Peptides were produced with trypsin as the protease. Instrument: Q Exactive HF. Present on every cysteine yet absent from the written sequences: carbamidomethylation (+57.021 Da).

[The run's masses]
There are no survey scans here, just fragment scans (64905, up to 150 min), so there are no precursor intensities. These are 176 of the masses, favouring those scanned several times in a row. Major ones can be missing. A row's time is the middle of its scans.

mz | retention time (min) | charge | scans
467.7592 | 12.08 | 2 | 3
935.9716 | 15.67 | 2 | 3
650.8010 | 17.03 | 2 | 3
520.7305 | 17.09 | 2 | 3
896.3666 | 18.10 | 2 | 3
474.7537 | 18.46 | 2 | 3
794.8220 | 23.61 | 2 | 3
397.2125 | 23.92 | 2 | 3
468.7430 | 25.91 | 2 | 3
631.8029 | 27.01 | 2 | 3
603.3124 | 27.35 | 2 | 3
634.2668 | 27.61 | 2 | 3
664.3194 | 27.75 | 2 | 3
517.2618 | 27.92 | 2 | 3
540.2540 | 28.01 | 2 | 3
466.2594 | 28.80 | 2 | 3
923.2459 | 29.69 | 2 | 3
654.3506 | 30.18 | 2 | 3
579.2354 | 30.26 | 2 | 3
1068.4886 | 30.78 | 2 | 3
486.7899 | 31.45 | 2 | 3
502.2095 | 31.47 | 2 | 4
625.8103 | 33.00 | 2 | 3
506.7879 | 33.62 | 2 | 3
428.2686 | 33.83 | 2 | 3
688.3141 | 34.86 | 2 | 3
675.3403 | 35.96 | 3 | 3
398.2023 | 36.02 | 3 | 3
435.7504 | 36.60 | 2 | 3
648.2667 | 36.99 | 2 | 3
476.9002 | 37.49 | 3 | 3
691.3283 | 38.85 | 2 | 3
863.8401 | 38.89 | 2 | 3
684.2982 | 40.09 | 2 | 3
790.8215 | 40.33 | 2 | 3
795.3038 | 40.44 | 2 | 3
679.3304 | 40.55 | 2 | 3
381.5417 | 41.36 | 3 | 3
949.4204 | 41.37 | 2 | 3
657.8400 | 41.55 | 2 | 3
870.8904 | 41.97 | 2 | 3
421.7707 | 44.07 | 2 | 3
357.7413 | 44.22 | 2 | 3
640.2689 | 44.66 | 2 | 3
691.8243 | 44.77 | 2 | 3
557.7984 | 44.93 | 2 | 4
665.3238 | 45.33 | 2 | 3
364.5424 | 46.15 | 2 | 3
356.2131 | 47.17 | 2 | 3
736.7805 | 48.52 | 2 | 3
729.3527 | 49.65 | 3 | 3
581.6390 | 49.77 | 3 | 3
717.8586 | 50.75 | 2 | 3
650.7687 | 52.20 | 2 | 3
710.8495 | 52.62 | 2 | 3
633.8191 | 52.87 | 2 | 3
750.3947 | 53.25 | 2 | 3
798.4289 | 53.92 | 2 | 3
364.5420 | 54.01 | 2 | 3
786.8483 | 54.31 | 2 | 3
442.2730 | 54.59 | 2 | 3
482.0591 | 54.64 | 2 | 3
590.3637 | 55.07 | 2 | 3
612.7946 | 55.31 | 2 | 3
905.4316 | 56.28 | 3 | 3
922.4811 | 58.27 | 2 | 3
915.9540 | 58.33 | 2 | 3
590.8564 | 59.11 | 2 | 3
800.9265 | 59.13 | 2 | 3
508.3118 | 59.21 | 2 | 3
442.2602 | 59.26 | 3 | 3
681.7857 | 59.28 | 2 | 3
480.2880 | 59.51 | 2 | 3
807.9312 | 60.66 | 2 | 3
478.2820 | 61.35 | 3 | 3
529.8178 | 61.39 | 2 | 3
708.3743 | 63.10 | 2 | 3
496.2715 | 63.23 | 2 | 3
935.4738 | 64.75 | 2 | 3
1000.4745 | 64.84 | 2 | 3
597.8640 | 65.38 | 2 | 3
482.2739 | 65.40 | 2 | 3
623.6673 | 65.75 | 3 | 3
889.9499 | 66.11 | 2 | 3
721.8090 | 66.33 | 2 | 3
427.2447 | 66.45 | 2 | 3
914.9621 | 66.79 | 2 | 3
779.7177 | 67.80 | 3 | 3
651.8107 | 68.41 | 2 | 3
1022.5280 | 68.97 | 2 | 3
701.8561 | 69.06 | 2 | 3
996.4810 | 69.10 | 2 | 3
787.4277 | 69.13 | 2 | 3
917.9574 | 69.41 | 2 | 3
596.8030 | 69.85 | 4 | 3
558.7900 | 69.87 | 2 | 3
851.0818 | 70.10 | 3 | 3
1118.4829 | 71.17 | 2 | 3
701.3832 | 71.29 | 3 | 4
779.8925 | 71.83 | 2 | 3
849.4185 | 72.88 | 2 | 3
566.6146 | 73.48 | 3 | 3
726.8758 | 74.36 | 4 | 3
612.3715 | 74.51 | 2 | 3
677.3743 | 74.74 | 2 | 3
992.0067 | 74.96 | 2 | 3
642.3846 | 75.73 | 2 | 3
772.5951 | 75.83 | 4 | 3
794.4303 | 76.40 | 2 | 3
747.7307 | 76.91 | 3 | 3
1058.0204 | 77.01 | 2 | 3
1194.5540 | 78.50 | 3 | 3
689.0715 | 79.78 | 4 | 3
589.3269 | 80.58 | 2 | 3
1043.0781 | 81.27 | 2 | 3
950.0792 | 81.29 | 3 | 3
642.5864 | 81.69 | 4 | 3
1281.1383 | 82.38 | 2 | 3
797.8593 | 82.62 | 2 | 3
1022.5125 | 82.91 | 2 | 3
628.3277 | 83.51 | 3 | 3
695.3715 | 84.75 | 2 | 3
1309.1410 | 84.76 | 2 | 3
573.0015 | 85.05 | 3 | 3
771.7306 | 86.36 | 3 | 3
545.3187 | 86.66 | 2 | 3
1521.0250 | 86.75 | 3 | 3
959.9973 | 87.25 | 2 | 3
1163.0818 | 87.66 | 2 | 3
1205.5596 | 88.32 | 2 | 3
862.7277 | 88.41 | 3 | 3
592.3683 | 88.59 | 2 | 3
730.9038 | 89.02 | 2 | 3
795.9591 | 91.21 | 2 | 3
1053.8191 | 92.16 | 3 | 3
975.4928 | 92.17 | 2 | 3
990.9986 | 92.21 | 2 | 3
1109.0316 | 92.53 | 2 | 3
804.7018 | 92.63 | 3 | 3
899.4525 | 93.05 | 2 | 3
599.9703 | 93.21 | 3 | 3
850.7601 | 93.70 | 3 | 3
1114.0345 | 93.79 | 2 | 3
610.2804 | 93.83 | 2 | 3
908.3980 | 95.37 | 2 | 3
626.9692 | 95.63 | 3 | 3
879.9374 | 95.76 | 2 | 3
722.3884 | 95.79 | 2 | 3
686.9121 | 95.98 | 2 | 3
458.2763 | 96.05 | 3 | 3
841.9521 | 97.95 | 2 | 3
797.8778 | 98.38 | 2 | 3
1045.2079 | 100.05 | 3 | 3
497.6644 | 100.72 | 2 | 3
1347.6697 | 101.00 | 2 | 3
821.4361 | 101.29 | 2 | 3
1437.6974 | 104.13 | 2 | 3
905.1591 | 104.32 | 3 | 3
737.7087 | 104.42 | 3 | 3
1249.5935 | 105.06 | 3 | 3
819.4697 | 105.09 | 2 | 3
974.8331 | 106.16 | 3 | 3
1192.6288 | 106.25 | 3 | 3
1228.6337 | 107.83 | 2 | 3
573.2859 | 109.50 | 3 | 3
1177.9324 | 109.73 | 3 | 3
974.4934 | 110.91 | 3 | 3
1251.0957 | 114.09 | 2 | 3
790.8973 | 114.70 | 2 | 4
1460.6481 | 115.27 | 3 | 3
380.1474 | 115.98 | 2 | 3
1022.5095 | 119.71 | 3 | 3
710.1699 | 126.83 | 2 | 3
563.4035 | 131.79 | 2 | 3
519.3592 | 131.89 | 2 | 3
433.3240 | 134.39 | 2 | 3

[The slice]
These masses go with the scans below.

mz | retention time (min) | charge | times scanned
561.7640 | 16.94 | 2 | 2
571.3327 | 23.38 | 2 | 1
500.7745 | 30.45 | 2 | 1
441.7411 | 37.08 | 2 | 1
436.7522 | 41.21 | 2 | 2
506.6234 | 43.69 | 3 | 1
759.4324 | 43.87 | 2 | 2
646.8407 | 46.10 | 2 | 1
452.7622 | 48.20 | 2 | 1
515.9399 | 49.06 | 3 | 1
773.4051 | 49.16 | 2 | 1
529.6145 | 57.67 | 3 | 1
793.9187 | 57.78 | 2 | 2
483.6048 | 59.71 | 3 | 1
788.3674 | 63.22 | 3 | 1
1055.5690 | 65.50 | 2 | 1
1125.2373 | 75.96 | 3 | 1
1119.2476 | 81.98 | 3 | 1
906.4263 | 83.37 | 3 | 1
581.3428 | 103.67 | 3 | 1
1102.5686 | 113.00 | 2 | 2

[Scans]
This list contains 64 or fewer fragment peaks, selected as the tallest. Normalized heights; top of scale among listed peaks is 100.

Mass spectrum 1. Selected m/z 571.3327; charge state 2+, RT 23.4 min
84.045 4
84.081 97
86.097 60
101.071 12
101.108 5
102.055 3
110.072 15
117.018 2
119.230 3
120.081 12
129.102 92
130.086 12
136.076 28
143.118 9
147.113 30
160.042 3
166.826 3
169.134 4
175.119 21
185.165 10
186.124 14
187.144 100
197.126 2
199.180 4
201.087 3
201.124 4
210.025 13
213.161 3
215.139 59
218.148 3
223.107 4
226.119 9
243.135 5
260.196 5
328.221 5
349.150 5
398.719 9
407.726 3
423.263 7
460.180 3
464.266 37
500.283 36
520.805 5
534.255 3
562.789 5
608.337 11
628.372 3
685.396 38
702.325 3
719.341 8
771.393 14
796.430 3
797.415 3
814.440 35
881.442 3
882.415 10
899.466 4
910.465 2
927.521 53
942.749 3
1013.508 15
Candidate: TILEGKPVER
ID confidence: very strong, 99%
Also possible: none
Assigned peaks: {"175.119": "y(1)", "500.283": "y(4)", "628.372": "y(5)", "685.396": "y(6)", "814.440": "y(7)", "407.726": "y(7)²⁺", "927.521": "y(8)", "464.266": "y(8)²⁺", "520.805": "y(9)²⁺", "215.139": "b(2)", "328.221": "b(3)", "796.430": "y(7)-H2O", "797.415": "y(7)-NH3", "398.719": "y(7)-H2O²⁺", "197.126": "b(2)-H2O", "187.144": "a(2)", "186.124": "GK internal", "243.135": "LE internal", "84.045": "immonium E-H2O", "84.081": "immonium K-NH3", "86.097": "immonium L/I", "101.108": "immonium K", "102.055": "immonium E"}
Apparently also in the isolation window: KNQYGQYLK (2+), giving y(1) 147.113, y(2) 260.196, y(5) 608.337, b(6) 719.341, b(7) 882.415, y(7) 899.466, y(8) 1013.508

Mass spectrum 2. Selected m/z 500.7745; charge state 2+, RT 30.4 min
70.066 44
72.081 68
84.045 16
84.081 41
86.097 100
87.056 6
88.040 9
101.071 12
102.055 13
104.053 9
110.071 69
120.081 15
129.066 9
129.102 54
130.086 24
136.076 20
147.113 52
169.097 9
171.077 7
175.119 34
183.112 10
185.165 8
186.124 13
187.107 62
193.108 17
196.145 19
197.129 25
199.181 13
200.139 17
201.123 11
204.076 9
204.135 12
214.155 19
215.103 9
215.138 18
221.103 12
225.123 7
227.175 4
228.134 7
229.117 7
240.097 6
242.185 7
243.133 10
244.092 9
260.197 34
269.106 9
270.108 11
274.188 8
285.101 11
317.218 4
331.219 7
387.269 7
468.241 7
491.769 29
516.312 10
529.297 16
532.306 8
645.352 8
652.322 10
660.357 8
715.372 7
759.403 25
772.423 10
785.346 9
Candidate: QINEEIVR
ID confidence: very strong, 99%
Also possible: none
Assigned peaks: {"175.119": "y(1)", "274.188": "y(2)", "387.269": "y(3)", "516.312": "y(4)", "645.352": "y(5)", "759.403": "y(6)", "225.123": "b(2)-NH3", "101.071": "a(1)", "214.155": "a(2)", "491.769": "p-H2O²⁺", "72.081": "immonium V", "84.045": "immonium E-H2O", "86.097": "immonium L/I", "87.056": "immonium N", "102.055": "immonium E"}

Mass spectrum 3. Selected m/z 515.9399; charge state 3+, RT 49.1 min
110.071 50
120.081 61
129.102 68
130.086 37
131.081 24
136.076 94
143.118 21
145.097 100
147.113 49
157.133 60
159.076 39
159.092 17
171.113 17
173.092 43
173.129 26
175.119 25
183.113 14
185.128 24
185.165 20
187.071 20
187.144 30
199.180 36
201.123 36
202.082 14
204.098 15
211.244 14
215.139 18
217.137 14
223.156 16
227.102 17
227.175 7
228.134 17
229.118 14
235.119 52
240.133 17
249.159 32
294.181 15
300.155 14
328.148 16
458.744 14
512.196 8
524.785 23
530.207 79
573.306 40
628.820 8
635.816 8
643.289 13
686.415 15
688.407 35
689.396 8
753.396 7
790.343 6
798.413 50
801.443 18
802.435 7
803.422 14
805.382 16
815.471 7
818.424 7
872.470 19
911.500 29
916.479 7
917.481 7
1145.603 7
Candidate: TAVEPHIGGVQYFK
ID confidence: very strong, 99%
Also possible: none
Assigned peaks: {"147.113": "y(1)", "294.181": "y(2)", "798.413": "y(7)", "911.500": "y(8)", "524.785": "y(9)²⁺", "1145.603": "y(10)", "573.306": "y(10)²⁺", "173.092": "b(2)", "129.102": "y(1)-H2O", "130.086": "y(1)-NH3", "628.820": "y(11)-H2O²⁺", "145.097": "a(2)", "228.134": "IGG internal", "300.155": "AVE internal", "110.071": "immonium H", "120.081": "immonium F", "136.076": "immonium Y"}

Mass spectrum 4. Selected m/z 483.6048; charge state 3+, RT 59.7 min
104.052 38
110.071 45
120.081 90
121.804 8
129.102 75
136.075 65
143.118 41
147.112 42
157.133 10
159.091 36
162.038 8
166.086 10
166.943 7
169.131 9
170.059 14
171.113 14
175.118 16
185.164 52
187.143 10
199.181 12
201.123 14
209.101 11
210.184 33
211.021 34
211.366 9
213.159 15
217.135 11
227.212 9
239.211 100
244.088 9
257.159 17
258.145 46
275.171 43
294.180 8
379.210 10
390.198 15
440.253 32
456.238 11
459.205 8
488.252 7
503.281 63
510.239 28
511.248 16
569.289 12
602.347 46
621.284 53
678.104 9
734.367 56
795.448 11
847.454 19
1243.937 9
Candidate: KFTEDLLVLDQK
ID confidence: very strong, 99%
Also possible: none
Assigned peaks: {"147.112": "y(1)", "275.171": "y(2)", "390.198": "y(3)", "503.281": "y(4)", "602.347": "y(5)", "621.284": "b(5)", "734.367": "b(6)", "847.454": "b(7)", "129.102": "y(1)-H2O", "257.159": "y(2)-H2O", "258.145": "y(2)-NH3", "488.252": "b(4)-H2O", "459.205": "TEDL internal", "120.081": "immonium F"}

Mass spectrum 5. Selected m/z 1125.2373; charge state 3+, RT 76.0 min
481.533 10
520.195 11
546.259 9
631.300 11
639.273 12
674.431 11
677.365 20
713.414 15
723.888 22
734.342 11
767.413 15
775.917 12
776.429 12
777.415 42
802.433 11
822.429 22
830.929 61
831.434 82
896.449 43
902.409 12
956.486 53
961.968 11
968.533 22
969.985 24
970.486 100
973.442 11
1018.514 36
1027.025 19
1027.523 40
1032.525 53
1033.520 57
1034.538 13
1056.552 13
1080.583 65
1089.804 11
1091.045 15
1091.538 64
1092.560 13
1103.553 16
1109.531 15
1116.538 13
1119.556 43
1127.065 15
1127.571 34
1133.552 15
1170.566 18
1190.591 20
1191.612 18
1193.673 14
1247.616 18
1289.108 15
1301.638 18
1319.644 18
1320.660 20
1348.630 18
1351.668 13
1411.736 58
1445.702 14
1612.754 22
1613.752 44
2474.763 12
Candidate: TVVLGIRPEDIHDSQ[+0.9840]MFIEASPSAPM[+15.9949]TSVVK isolated at M+2
ID confidence: weak, 50%
Also possible: TVVLGIRPEDIHDSQMFIEASPSAPM[+15.9949]TSVVK isolated at M+3 - very weak, 35%
Assigned peaks, assuming the first: {"777.415": "y(7)", "1032.525": "y(10)", "1119.556": "y(11)", "1190.591": "y(12)", "1319.644": "y(13)", "1080.583": "b(10)", "1193.673": "b(11)", "831.434": "b(15)²⁺", "970.486": "b(17)²⁺", "1027.025": "b(18)²⁺", "1091.538": "b(19)²⁺", "1127.065": "b(20)²⁺", "1170.566": "b(21)²⁺", "713.414": "y(7)-CH4SO", "968.533": "y(10)-CH4SO", "1301.638": "y(13)-H2O", "822.429": "b(15)-H2O²⁺", "961.968": "b(17)-NH3²⁺", "1018.514": "b(18)-NH3²⁺", "1289.108": "b(24)-H2O²⁺", "1027.523": "b(18)²⁺ iso1", "1033.520": "y(10) iso1", "1127.571": "b(20)²⁺ iso1"}

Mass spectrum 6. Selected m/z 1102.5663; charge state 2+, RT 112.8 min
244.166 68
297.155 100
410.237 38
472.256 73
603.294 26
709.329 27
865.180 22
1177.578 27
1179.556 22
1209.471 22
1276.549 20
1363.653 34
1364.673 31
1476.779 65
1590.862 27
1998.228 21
Candidate: DTTPAQIISVFENLAMPMPK isolated at M+1
ID confidence: strong, 90%
Also possible: none
Assigned peaks: {"244.166": "y(2)", "472.256": "y(4)", "603.294": "y(5)", "1177.578": "y(10)", "1363.653": "y(12)", "1476.779": "y(13)", "297.155": "PAQ internal", "410.237": "PAQI internal"}

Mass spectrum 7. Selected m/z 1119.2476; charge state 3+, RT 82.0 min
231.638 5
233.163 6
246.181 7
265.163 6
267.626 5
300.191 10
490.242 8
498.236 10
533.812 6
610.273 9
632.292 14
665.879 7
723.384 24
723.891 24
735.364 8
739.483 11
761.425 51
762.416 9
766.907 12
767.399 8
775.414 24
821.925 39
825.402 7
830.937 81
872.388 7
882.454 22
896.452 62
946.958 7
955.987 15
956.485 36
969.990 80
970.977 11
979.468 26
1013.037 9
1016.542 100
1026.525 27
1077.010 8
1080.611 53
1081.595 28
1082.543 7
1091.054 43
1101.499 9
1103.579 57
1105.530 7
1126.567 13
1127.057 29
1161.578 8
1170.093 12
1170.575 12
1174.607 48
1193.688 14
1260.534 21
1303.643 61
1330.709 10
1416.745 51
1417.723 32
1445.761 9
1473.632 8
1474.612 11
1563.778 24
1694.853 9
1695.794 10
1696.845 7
Candidate: TVVLGIRPEDIHDSQMFIEASPSAPMTSVVK isolated at M+1
ID confidence: very strong, 99%
Also possible: none
Assigned peaks: {"246.181": "y(2)", "761.425": "y(7)", "1016.542": "y(10)", "1103.579": "y(11)", "1174.607": "y(12)", "1303.643": "y(13)", "1416.745": "y(14)", "1563.778": "y(15)", "1694.853": "y(16)", "300.191": "b(3)", "739.483": "b(7)", "1080.611": "b(10)", "1193.688": "b(11)", "665.879": "b(12)²⁺", "1445.761": "b(13)", "723.384": "b(13)²⁺", "766.907": "b(14)²⁺", "830.937": "b(15)²⁺", "896.452": "b(16)²⁺", "969.990": "b(17)²⁺", "1026.525": "b(18)²⁺", "1091.054": "b(19)²⁺", "1126.567": "b(20)²⁺", "1170.093": "b(21)²⁺", "946.958": "y(18)-NH3²⁺", "821.925": "b(15)-H2O²⁺", "1082.543": "b(19)-NH3²⁺", "1161.578": "b(21)-NH3²⁺", "723.891": "b(13)²⁺ iso1"}

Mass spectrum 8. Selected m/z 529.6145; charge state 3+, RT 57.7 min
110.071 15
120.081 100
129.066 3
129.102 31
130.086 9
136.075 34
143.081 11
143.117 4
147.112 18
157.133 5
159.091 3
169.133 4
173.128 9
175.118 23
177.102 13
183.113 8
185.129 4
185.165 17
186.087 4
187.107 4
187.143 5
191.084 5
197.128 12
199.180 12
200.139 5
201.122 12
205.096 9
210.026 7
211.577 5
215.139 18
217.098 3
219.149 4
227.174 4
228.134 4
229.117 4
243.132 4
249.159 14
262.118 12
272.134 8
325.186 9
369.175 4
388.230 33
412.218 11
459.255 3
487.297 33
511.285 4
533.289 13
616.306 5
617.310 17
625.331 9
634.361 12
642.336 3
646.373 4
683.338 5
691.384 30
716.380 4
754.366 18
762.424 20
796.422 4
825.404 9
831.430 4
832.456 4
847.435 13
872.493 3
Candidate: SPVQVNEAAGFVVNR
ID confidence: very strong, 99%
Also possible: none
Assigned peaks: {"175.118": "y(1)", "388.230": "y(3)", "487.297": "y(4)", "634.361": "y(5)", "691.384": "y(6)", "762.424": "y(7)", "412.218": "b(4)", "511.285": "b(5)", "625.331": "b(6)", "754.366": "b(7)", "825.404": "b(8)", "272.134": "y(2)-NH3", "129.066": "AG internal", "143.081": "AA internal", "169.133": "PV-CO internal", "177.102": "GF-CO internal", "197.128": "PV internal", "200.139": "VQ-CO internal", "205.096": "GF internal", "228.134": "VQ internal", "325.186": "PVQ internal", "120.081": "immonium F"}

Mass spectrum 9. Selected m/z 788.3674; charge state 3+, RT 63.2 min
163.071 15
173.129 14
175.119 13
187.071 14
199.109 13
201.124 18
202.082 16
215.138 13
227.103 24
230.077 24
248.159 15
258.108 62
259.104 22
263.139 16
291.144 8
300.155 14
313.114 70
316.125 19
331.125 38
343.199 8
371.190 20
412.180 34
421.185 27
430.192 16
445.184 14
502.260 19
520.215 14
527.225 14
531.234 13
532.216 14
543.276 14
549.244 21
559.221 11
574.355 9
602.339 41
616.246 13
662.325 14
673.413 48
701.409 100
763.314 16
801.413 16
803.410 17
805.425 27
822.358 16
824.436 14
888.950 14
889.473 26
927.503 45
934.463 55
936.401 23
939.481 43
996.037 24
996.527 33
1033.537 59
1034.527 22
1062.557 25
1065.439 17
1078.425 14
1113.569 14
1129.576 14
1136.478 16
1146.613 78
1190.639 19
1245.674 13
Candidate: RGVAAFVPEWNAENCIQCNK
ID confidence: strong, 90%
Also possible: none
Assigned peaks: {"421.185": "y(3)", "549.244": "y(4)", "662.325": "y(5)", "822.358": "y(6)", "936.401": "y(7)", "1065.439": "y(8)", "1136.478": "y(9)", "602.339": "b(6)", "701.409": "b(7)", "927.503": "b(9)", "531.234": "y(4)-H2O", "532.216": "y(4)-NH3", "673.413": "a(7)", "527.225": "PEWN internal"}

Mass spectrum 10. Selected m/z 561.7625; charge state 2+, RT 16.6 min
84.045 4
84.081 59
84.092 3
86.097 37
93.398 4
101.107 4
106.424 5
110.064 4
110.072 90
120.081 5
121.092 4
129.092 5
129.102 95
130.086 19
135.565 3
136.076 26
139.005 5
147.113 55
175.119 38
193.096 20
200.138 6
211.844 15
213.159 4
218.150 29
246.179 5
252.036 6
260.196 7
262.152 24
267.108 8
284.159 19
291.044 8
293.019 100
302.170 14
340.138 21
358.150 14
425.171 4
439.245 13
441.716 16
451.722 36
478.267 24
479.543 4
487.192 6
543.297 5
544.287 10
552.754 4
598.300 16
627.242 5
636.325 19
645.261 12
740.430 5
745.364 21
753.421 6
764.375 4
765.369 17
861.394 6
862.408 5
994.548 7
Candidate: GYHESAPYAK
ID confidence: very strong, 99%
Also possible: none
Assigned peaks: {"147.113": "y(1)", "218.150": "y(2)", "478.267": "y(4)", "636.325": "y(6)", "765.369": "y(7)", "451.722": "y(8)²⁺", "358.150": "b(3)", "487.192": "b(4)", "645.261": "b(6)", "129.102": "y(1)-H2O", "130.086": "y(1)-NH3", "200.138": "y(2)-H2O", "340.138": "b(3)-H2O", "627.242": "b(6)-H2O", "193.096": "a(2)", "552.754": "p-H2O²⁺", "84.045": "immonium E-H2O", "84.081": "immonium K-NH3", "101.107": "immonium K", "110.072": "immonium H", "136.076": "immonium Y"}

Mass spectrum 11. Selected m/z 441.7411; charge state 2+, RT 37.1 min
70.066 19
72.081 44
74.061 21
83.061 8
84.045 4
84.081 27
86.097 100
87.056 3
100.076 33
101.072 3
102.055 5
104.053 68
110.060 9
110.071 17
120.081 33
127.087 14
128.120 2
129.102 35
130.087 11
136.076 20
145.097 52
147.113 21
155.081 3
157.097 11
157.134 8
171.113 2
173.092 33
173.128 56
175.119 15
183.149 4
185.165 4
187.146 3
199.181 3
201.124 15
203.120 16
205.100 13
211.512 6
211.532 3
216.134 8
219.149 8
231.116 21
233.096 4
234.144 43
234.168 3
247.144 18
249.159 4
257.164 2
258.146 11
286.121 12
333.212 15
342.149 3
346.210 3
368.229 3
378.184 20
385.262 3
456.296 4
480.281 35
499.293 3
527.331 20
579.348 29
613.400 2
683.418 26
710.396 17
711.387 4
Candidate: ATMVFVSK
ID confidence: very strong, 99%
Also possible: none
Assigned peaks: {"147.113": "y(1)", "234.144": "y(2)", "333.212": "y(3)", "480.281": "y(4)", "579.348": "y(5)", "710.396": "y(6)", "173.092": "b(2)", "129.102": "y(1)-H2O", "130.087": "y(1)-NH3", "216.134": "y(2)-H2O", "155.081": "b(2)-H2O", "286.121": "b(3)-H2O", "145.097": "a(2)", "346.210": "VFV internal", "378.184": "MVF internal", "72.081": "immonium V", "74.061": "immonium T", "84.081": "immonium K-NH3", "104.053": "immonium M", "120.081": "immonium F"}

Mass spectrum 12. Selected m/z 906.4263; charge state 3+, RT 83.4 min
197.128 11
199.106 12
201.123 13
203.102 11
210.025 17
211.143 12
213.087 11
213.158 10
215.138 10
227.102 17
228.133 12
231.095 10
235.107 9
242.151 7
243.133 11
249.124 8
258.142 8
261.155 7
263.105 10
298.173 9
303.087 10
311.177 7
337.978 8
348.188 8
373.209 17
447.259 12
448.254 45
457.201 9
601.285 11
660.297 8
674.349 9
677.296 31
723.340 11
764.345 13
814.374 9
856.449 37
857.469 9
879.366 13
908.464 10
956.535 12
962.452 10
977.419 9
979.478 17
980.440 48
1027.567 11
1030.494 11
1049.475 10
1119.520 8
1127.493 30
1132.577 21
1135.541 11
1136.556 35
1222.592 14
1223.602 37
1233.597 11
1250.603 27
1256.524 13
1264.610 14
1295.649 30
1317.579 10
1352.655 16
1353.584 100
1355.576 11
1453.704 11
Candidate: LPVTFYQGTENLPEFTDYSMAHR isolated at M+1
ID confidence: moderate, 70%
Also possible: LPVTFYQGTEN[+0.9840]LPEFTDYSMAHR - very weak, 15%; something unlisted - very weak, 15%
Assigned peaks, assuming the first: {"601.285": "y(5)", "764.345": "y(6)", "879.366": "y(7)", "1127.493": "y(9)", "1256.524": "y(10)", "1353.584": "y(11)", "677.296": "y(11)²⁺", "211.143": "b(2)", "1136.556": "b(10)", "1250.603": "b(11)", "1119.520": "b(10)-NH3", "298.173": "PVT internal", "348.188": "VTF internal"}

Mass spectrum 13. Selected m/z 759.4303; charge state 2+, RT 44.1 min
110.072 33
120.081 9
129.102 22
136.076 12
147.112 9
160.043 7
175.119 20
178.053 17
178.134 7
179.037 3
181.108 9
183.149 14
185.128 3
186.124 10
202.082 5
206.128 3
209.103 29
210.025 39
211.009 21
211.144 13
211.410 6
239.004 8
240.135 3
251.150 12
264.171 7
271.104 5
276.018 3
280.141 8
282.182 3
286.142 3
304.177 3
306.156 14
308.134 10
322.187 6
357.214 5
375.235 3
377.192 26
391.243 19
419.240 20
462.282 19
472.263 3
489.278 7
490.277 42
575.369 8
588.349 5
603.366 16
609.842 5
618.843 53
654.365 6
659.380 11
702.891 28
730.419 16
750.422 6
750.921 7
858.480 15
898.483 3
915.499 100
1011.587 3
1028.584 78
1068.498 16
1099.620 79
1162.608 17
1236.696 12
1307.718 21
Candidate: LPAHAIGQAAVNSLR
ID confidence: very strong, 99%
Also possible: none
Assigned peaks: {"175.119": "y(1)", "375.235": "y(3)", "489.278": "y(4)", "588.349": "y(5)", "659.380": "y(6)", "730.419": "y(7)", "858.480": "y(8)", "915.499": "y(9)", "1028.584": "y(10)", "1099.620": "y(11)", "618.843": "y(12)²⁺", "1307.718": "y(13)", "654.365": "y(13)²⁺", "702.891": "y(14)²⁺", "211.144": "b(2)", "282.182": "b(3)", "419.240": "b(4)", "490.277": "b(5)", "603.366": "b(6)", "898.483": "y(9)-NH3", "609.842": "y(12)-H2O²⁺", "264.171": "b(3)-H2O", "472.263": "b(5)-H2O", "183.149": "a(2)", "391.243": "a(4)", "462.282": "a(5)", "575.369": "a(6)", "750.422": "p-H2O²⁺", "750.921": "p-NH3²⁺", "181.108": "AH-CO internal", "185.128": "AI internal", "202.082": "NS internal", "209.103": "AH internal", "280.141": "AHA internal", "306.156": "PAH internal", "322.187": "HAI internal", "377.192": "PAHA internal", "110.072": "immonium H"}

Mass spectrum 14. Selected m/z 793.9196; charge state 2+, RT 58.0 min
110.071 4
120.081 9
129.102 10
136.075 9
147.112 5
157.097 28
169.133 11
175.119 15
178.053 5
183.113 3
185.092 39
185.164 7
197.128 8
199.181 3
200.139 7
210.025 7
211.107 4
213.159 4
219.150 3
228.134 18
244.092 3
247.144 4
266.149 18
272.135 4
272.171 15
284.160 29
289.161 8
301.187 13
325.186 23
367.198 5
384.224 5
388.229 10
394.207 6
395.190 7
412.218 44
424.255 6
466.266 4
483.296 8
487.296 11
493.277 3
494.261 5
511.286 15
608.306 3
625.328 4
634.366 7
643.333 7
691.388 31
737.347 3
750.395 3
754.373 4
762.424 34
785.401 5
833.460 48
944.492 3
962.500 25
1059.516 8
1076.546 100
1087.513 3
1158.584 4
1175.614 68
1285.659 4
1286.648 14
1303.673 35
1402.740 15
Same neutral mass as scan 8, at another charge and at about the same time. Recurring here: that scan's b(6), b(7), y(1), y(3), y(4), y(5), y(6) and y(7).
Candidate: SPVQVNEAAGFVVNR
ID confidence: very strong, 99%
Also possible: none
Assigned peaks: {"175.119": "y(1)", "289.161": "y(2)", "388.229": "y(3)", "487.296": "y(4)", "634.366": "y(5)", "691.388": "y(6)", "762.424": "y(7)", "833.460": "y(8)", "962.500": "y(9)", "1076.546": "y(10)", "1175.614": "y(11)", "1303.673": "y(12)", "1402.740": "y(13)", "750.395": "y(14)²⁺", "185.092": "b(2)", "284.160": "b(3)", "412.218": "b(4)", "511.286": "b(5)", "625.328": "b(6)", "754.373": "b(7)", "272.135": "y(2)-NH3", "944.492": "y(9)-H2O", "1059.516": "y(10)-NH3", "1158.584": "y(11)-NH3", "1285.659": "y(12)-H2O", "1286.648": "y(12)-NH3", "643.333": "y(12)-H2O²⁺", "266.149": "b(3)-H2O", "394.207": "b(4)-H2O", "395.190": "b(4)-NH3", "493.277": "b(5)-H2O", "494.261": "b(5)-NH3", "608.306": "b(6)-NH3", "737.347": "b(7)-NH3", "157.097": "a(2)", "384.224": "a(4)", "785.401": "p-NH3²⁺", "169.133": "PV-CO internal", "197.128": "PV internal", "200.139": "VQ-CO internal", "219.150": "FV-CO internal", "228.134": "VQ internal", "244.092": "NE internal", "247.144": "FV internal", "325.186": "PVQ internal", "424.255": "PVQV internal", "120.081": "immonium F"}

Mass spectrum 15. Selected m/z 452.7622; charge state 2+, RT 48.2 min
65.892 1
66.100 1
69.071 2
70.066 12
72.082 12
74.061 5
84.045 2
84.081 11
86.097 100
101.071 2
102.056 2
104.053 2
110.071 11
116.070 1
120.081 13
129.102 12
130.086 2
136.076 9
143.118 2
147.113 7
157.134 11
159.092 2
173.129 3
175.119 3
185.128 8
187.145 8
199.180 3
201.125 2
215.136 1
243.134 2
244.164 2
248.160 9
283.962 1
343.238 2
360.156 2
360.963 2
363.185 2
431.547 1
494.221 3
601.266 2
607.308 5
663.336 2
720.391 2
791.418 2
Candidate: IAILMDTK
ID confidence: very strong, 99%
Also possible: none
Assigned peaks: {"147.113": "y(1)", "248.160": "y(2)", "363.185": "y(3)", "494.221": "y(4)", "607.308": "y(5)", "720.391": "y(6)", "791.418": "y(7)", "185.128": "b(2)", "129.102": "y(1)-H2O", "130.086": "y(1)-NH3", "157.134": "a(2)", "360.156": "LMD internal", "74.061": "immonium T", "84.081": "immonium K-NH3", "86.097": "immonium L/I", "104.053": "immonium M"}

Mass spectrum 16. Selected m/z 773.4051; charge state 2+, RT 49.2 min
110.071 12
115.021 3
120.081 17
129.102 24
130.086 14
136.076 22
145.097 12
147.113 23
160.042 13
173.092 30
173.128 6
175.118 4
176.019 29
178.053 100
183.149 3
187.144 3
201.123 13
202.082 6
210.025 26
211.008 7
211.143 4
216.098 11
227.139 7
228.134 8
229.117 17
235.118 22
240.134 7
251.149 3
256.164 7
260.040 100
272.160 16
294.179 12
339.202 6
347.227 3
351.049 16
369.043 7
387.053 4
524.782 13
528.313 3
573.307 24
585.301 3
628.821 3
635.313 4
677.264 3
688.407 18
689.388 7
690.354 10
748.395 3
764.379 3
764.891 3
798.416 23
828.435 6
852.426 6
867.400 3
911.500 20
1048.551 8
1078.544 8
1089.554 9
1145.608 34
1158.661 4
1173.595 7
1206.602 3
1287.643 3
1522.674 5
The same neutral mass as scan 3, in a different charge state and at about the same time. The peaks in common include scan 3's b(2), y(1), y(2), y(7), y(8), y(9)²⁺, y(10) and y(10)²⁺.
Candidate: TAVEPHIGGVQYFK
ID confidence: very strong, 99%
Also possible: none
Assigned peaks: {"147.113": "y(1)", "294.179": "y(2)", "585.301": "y(4)", "798.416": "y(7)", "911.500": "y(8)", "1048.551": "y(9)", "524.782": "y(9)²⁺", "1145.608": "y(10)", "573.307": "y(10)²⁺", "173.092": "b(2)", "272.160": "b(3)", "635.313": "b(6)", "748.395": "b(7)", "1089.554": "b(11)", "129.102": "y(1)-H2O", "130.086": "y(1)-NH3", "628.821": "y(11)-H2O²⁺", "145.097": "a(2)", "764.891": "p-NH3²⁺", "228.134": "IGG internal", "110.071": "immonium H", "120.081": "immonium F", "136.076": "immonium Y"}

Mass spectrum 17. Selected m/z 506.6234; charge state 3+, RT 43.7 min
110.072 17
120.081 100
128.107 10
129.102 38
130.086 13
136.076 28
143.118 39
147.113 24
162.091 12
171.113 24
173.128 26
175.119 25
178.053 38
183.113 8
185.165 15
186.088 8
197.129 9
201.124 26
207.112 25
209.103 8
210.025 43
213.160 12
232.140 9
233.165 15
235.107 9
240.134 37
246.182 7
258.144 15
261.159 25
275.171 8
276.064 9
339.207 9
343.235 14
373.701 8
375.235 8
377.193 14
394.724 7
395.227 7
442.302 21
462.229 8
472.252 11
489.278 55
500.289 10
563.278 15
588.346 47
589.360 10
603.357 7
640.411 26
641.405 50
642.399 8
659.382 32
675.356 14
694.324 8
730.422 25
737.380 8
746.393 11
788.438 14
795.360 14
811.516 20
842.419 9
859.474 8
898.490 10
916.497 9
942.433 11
The same neutral mass as scan 13, at another charge and at about the same time. The peaks in common include scan 13's b(6), y(1), y(3), y(4), y(5), y(6) and y(7).
Candidate: LPAHAIGQAAVNSLR
ID confidence: very strong, 99%
Also possible: none
Assigned peaks: {"175.119": "y(1)", "375.235": "y(3)", "489.278": "y(4)", "588.346": "y(5)", "659.382": "y(6)", "730.422": "y(7)", "603.357": "b(6)", "788.438": "b(8)", "394.724": "b(8)²⁺", "859.474": "b(9)", "472.252": "y(4)-NH3", "377.193": "PAHA internal", "110.072": "immonium H", "395.227": "b(8)²⁺ iso1"}

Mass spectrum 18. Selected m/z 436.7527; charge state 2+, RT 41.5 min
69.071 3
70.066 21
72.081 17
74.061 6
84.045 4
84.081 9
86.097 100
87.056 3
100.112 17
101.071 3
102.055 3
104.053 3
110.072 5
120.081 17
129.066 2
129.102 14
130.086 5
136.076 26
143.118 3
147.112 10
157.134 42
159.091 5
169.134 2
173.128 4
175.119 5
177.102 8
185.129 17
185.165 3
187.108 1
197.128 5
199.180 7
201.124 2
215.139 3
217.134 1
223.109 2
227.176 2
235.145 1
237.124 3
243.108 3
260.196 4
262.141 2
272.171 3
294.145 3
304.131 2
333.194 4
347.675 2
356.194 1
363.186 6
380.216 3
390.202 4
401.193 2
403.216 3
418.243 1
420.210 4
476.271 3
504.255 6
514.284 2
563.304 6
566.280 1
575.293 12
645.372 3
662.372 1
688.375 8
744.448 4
Candidate: AIIAGNWK
ID confidence: very strong, 98%
Also possible: none
Assigned peaks: {"147.112": "y(1)", "333.194": "y(2)", "504.255": "y(4)", "575.293": "y(5)", "688.375": "y(6)", "185.129": "b(2)", "129.102": "y(1)-H2O", "130.086": "y(1)-NH3", "157.134": "a(2)", "101.071": "AG-CO internal", "129.066": "AG internal", "199.180": "II-CO internal", "227.176": "II internal", "243.108": "AGN internal", "356.194": "IAGN internal", "84.081": "immonium K-NH3", "86.097": "immonium L/I", "87.056": "immonium N", "159.091": "immonium W"}

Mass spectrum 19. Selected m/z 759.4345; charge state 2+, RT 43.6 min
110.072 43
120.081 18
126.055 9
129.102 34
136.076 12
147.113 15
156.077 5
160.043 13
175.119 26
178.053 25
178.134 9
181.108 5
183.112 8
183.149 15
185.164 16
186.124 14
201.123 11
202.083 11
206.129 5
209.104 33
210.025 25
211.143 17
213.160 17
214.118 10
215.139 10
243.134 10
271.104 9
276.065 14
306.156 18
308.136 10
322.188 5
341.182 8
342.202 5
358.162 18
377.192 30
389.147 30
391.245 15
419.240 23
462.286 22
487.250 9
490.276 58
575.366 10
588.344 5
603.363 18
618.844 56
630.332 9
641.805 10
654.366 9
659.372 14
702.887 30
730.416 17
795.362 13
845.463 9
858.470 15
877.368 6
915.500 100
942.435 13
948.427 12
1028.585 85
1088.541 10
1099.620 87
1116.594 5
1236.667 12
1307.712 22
Same neutral mass as scan 17, in a different charge state and at about the same time. Recurring here: that scan's b(6), y(1), y(5), y(6) and y(7).
Candidate: LPAHAIGQAAVNSLR
ID confidence: very strong, 99%
Also possible: none
Assigned peaks: {"175.119": "y(1)", "588.344": "y(5)", "659.372": "y(6)", "730.416": "y(7)", "858.470": "y(8)", "915.500": "y(9)", "1028.585": "y(10)", "1099.620": "y(11)", "1236.667": "y(12)", "618.844": "y(12)²⁺", "1307.712": "y(13)", "654.366": "y(13)²⁺", "702.887": "y(14)²⁺", "211.143": "b(2)", "419.240": "b(4)", "490.276": "b(5)", "603.363": "b(6)", "183.149": "a(2)", "391.245": "a(4)", "575.366": "a(6)", "181.108": "AH-CO internal", "183.112": "SL-H2O internal", "186.124": "VN-CO internal", "201.123": "SL internal", "202.083": "NS internal", "209.104": "AH internal", "214.118": "VN internal", "306.156": "PAH internal", "322.188": "HAI internal", "377.192": "PAHA internal", "110.072": "immonium H"}

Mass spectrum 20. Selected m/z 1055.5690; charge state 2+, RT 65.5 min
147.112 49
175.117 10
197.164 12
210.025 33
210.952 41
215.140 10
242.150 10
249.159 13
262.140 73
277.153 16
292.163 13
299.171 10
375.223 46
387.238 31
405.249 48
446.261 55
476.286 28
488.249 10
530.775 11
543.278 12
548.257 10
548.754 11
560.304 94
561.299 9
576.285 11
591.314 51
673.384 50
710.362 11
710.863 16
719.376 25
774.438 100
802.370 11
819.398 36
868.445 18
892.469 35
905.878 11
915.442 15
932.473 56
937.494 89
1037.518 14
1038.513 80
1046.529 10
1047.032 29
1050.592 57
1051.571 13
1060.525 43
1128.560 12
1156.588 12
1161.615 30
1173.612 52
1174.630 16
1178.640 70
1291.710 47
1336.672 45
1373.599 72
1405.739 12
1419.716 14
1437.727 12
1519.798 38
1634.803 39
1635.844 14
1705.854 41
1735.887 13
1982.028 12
Candidate: KYIADNNIQLYTINAIDK
ID confidence: strong, 90%
Also possible: none
Assigned peaks: {"147.112": "y(1)", "262.140": "y(2)", "375.223": "y(3)", "446.261": "y(4)", "560.304": "y(5)", "673.384": "y(6)", "774.438": "y(7)", "937.494": "y(8)", "1050.592": "y(9)", "1178.640": "y(10)", "1291.710": "y(11)", "1519.798": "y(13)", "1705.854": "y(15)", "1982.028": "y(17)", "292.163": "b(2)", "405.249": "b(3)", "476.286": "b(4)", "591.314": "b(5)", "819.398": "b(7)", "932.473": "b(8)", "1060.525": "b(9)", "530.775": "b(9)²⁺", "1173.612": "b(10)", "1336.672": "b(11)", "1437.727": "b(12)", "719.376": "b(12)²⁺", "1735.887": "b(15)", "868.445": "b(15)²⁺", "543.278": "y(5)-NH3", "1161.615": "y(10)-NH3", "387.238": "b(3)-H2O", "802.370": "b(7)-NH3", "915.442": "b(8)-NH3", "1156.588": "b(10)-NH3", "1419.716": "b(12)-H2O", "710.362": "b(12)-H2O²⁺", "710.863": "b(12)-NH3²⁺", "1047.032": "p-NH3²⁺", "215.140": "TI internal", "242.150": "IQ internal", "249.159": "YI-CO internal", "277.153": "YI internal", "299.171": "INA internal"}

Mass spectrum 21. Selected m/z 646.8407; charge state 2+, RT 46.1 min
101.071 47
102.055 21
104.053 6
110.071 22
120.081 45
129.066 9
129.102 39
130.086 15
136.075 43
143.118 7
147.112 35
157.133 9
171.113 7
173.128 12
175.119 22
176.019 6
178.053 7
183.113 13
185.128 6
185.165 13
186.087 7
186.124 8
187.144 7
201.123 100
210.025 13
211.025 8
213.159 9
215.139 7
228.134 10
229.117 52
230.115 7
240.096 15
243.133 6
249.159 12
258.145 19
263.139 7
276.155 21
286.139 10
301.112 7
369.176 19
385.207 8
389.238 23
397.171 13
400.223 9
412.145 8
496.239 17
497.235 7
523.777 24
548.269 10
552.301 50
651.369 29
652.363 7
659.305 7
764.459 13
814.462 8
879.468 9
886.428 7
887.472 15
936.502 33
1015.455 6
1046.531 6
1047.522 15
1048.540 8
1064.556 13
Candidate: VEQGDIVYIEK
ID confidence: very strong, 99%
Also possible: none
Assigned peaks: {"147.112": "y(1)", "276.155": "y(2)", "389.238": "y(3)", "552.301": "y(4)", "651.369": "y(5)", "764.459": "y(6)", "936.502": "y(8)", "1064.556": "y(9)", "229.117": "b(2)", "129.102": "y(1)-H2O", "130.086": "y(1)-NH3", "258.145": "y(2)-H2O", "523.777": "y(9)-H2O²⁺", "397.171": "b(4)-NH3", "886.428": "b(8)-H2O", "201.123": "a(2)", "185.165": "IV-CO internal", "186.087": "QG internal", "213.159": "IV internal", "215.139": "IE-CO internal", "243.133": "IE internal", "263.139": "VY internal", "286.139": "GDI internal", "301.112": "QGD internal", "385.207": "GDIV internal", "101.071": "immonium Q", "102.055": "immonium E", "136.075": "immonium Y"}

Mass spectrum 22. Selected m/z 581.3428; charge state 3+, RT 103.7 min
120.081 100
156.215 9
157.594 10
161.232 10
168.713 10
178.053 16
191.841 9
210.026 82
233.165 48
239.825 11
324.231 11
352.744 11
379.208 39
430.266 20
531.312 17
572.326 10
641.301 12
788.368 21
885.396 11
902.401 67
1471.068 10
Candidate: unassigned

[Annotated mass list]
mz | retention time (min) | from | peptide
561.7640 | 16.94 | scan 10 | GYHESAPYAK
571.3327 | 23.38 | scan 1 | TILEGKPVER
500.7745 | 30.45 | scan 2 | QINEEIVR
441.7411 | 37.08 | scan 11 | ATMVFVSK
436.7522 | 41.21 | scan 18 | AIIAGNWK
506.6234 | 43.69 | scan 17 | LPAHAIGQAAVNSLR
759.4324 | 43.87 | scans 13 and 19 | LPAHAIGQAAVNSLR
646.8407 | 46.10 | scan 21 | VEQGDIVYIEK
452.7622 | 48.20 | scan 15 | IAILMDTK
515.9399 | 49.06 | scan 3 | TAVEPHIGGVQYFK
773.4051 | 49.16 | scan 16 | TAVEPHIGGVQYFK
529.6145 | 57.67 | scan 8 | SPVQVNEAAGFVVNR
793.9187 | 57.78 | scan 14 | SPVQVNEAAGFVVNR
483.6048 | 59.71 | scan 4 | KFTEDLLVLDQK
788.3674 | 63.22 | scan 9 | RGVAAFVPEWNAENCIQCNK
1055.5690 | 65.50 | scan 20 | KYIADNNIQLYTINAIDK
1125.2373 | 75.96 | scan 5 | TVVLGIRPEDIHDSQ[+0.9840]MFIEASPSAPM[+15.9949]TSVVK isolated at M+2 (uncertain)
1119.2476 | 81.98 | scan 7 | TVVLGIRPEDIHDSQMFIEASPSAPMTSVVK isolated at M+1
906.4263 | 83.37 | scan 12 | LPVTFYQGTENLPEFTDYSMAHR isolated at M+1 (uncertain)
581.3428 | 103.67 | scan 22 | unknown
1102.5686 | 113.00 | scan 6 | DTTPAQIISVFENLAMPMPK isolated at M+1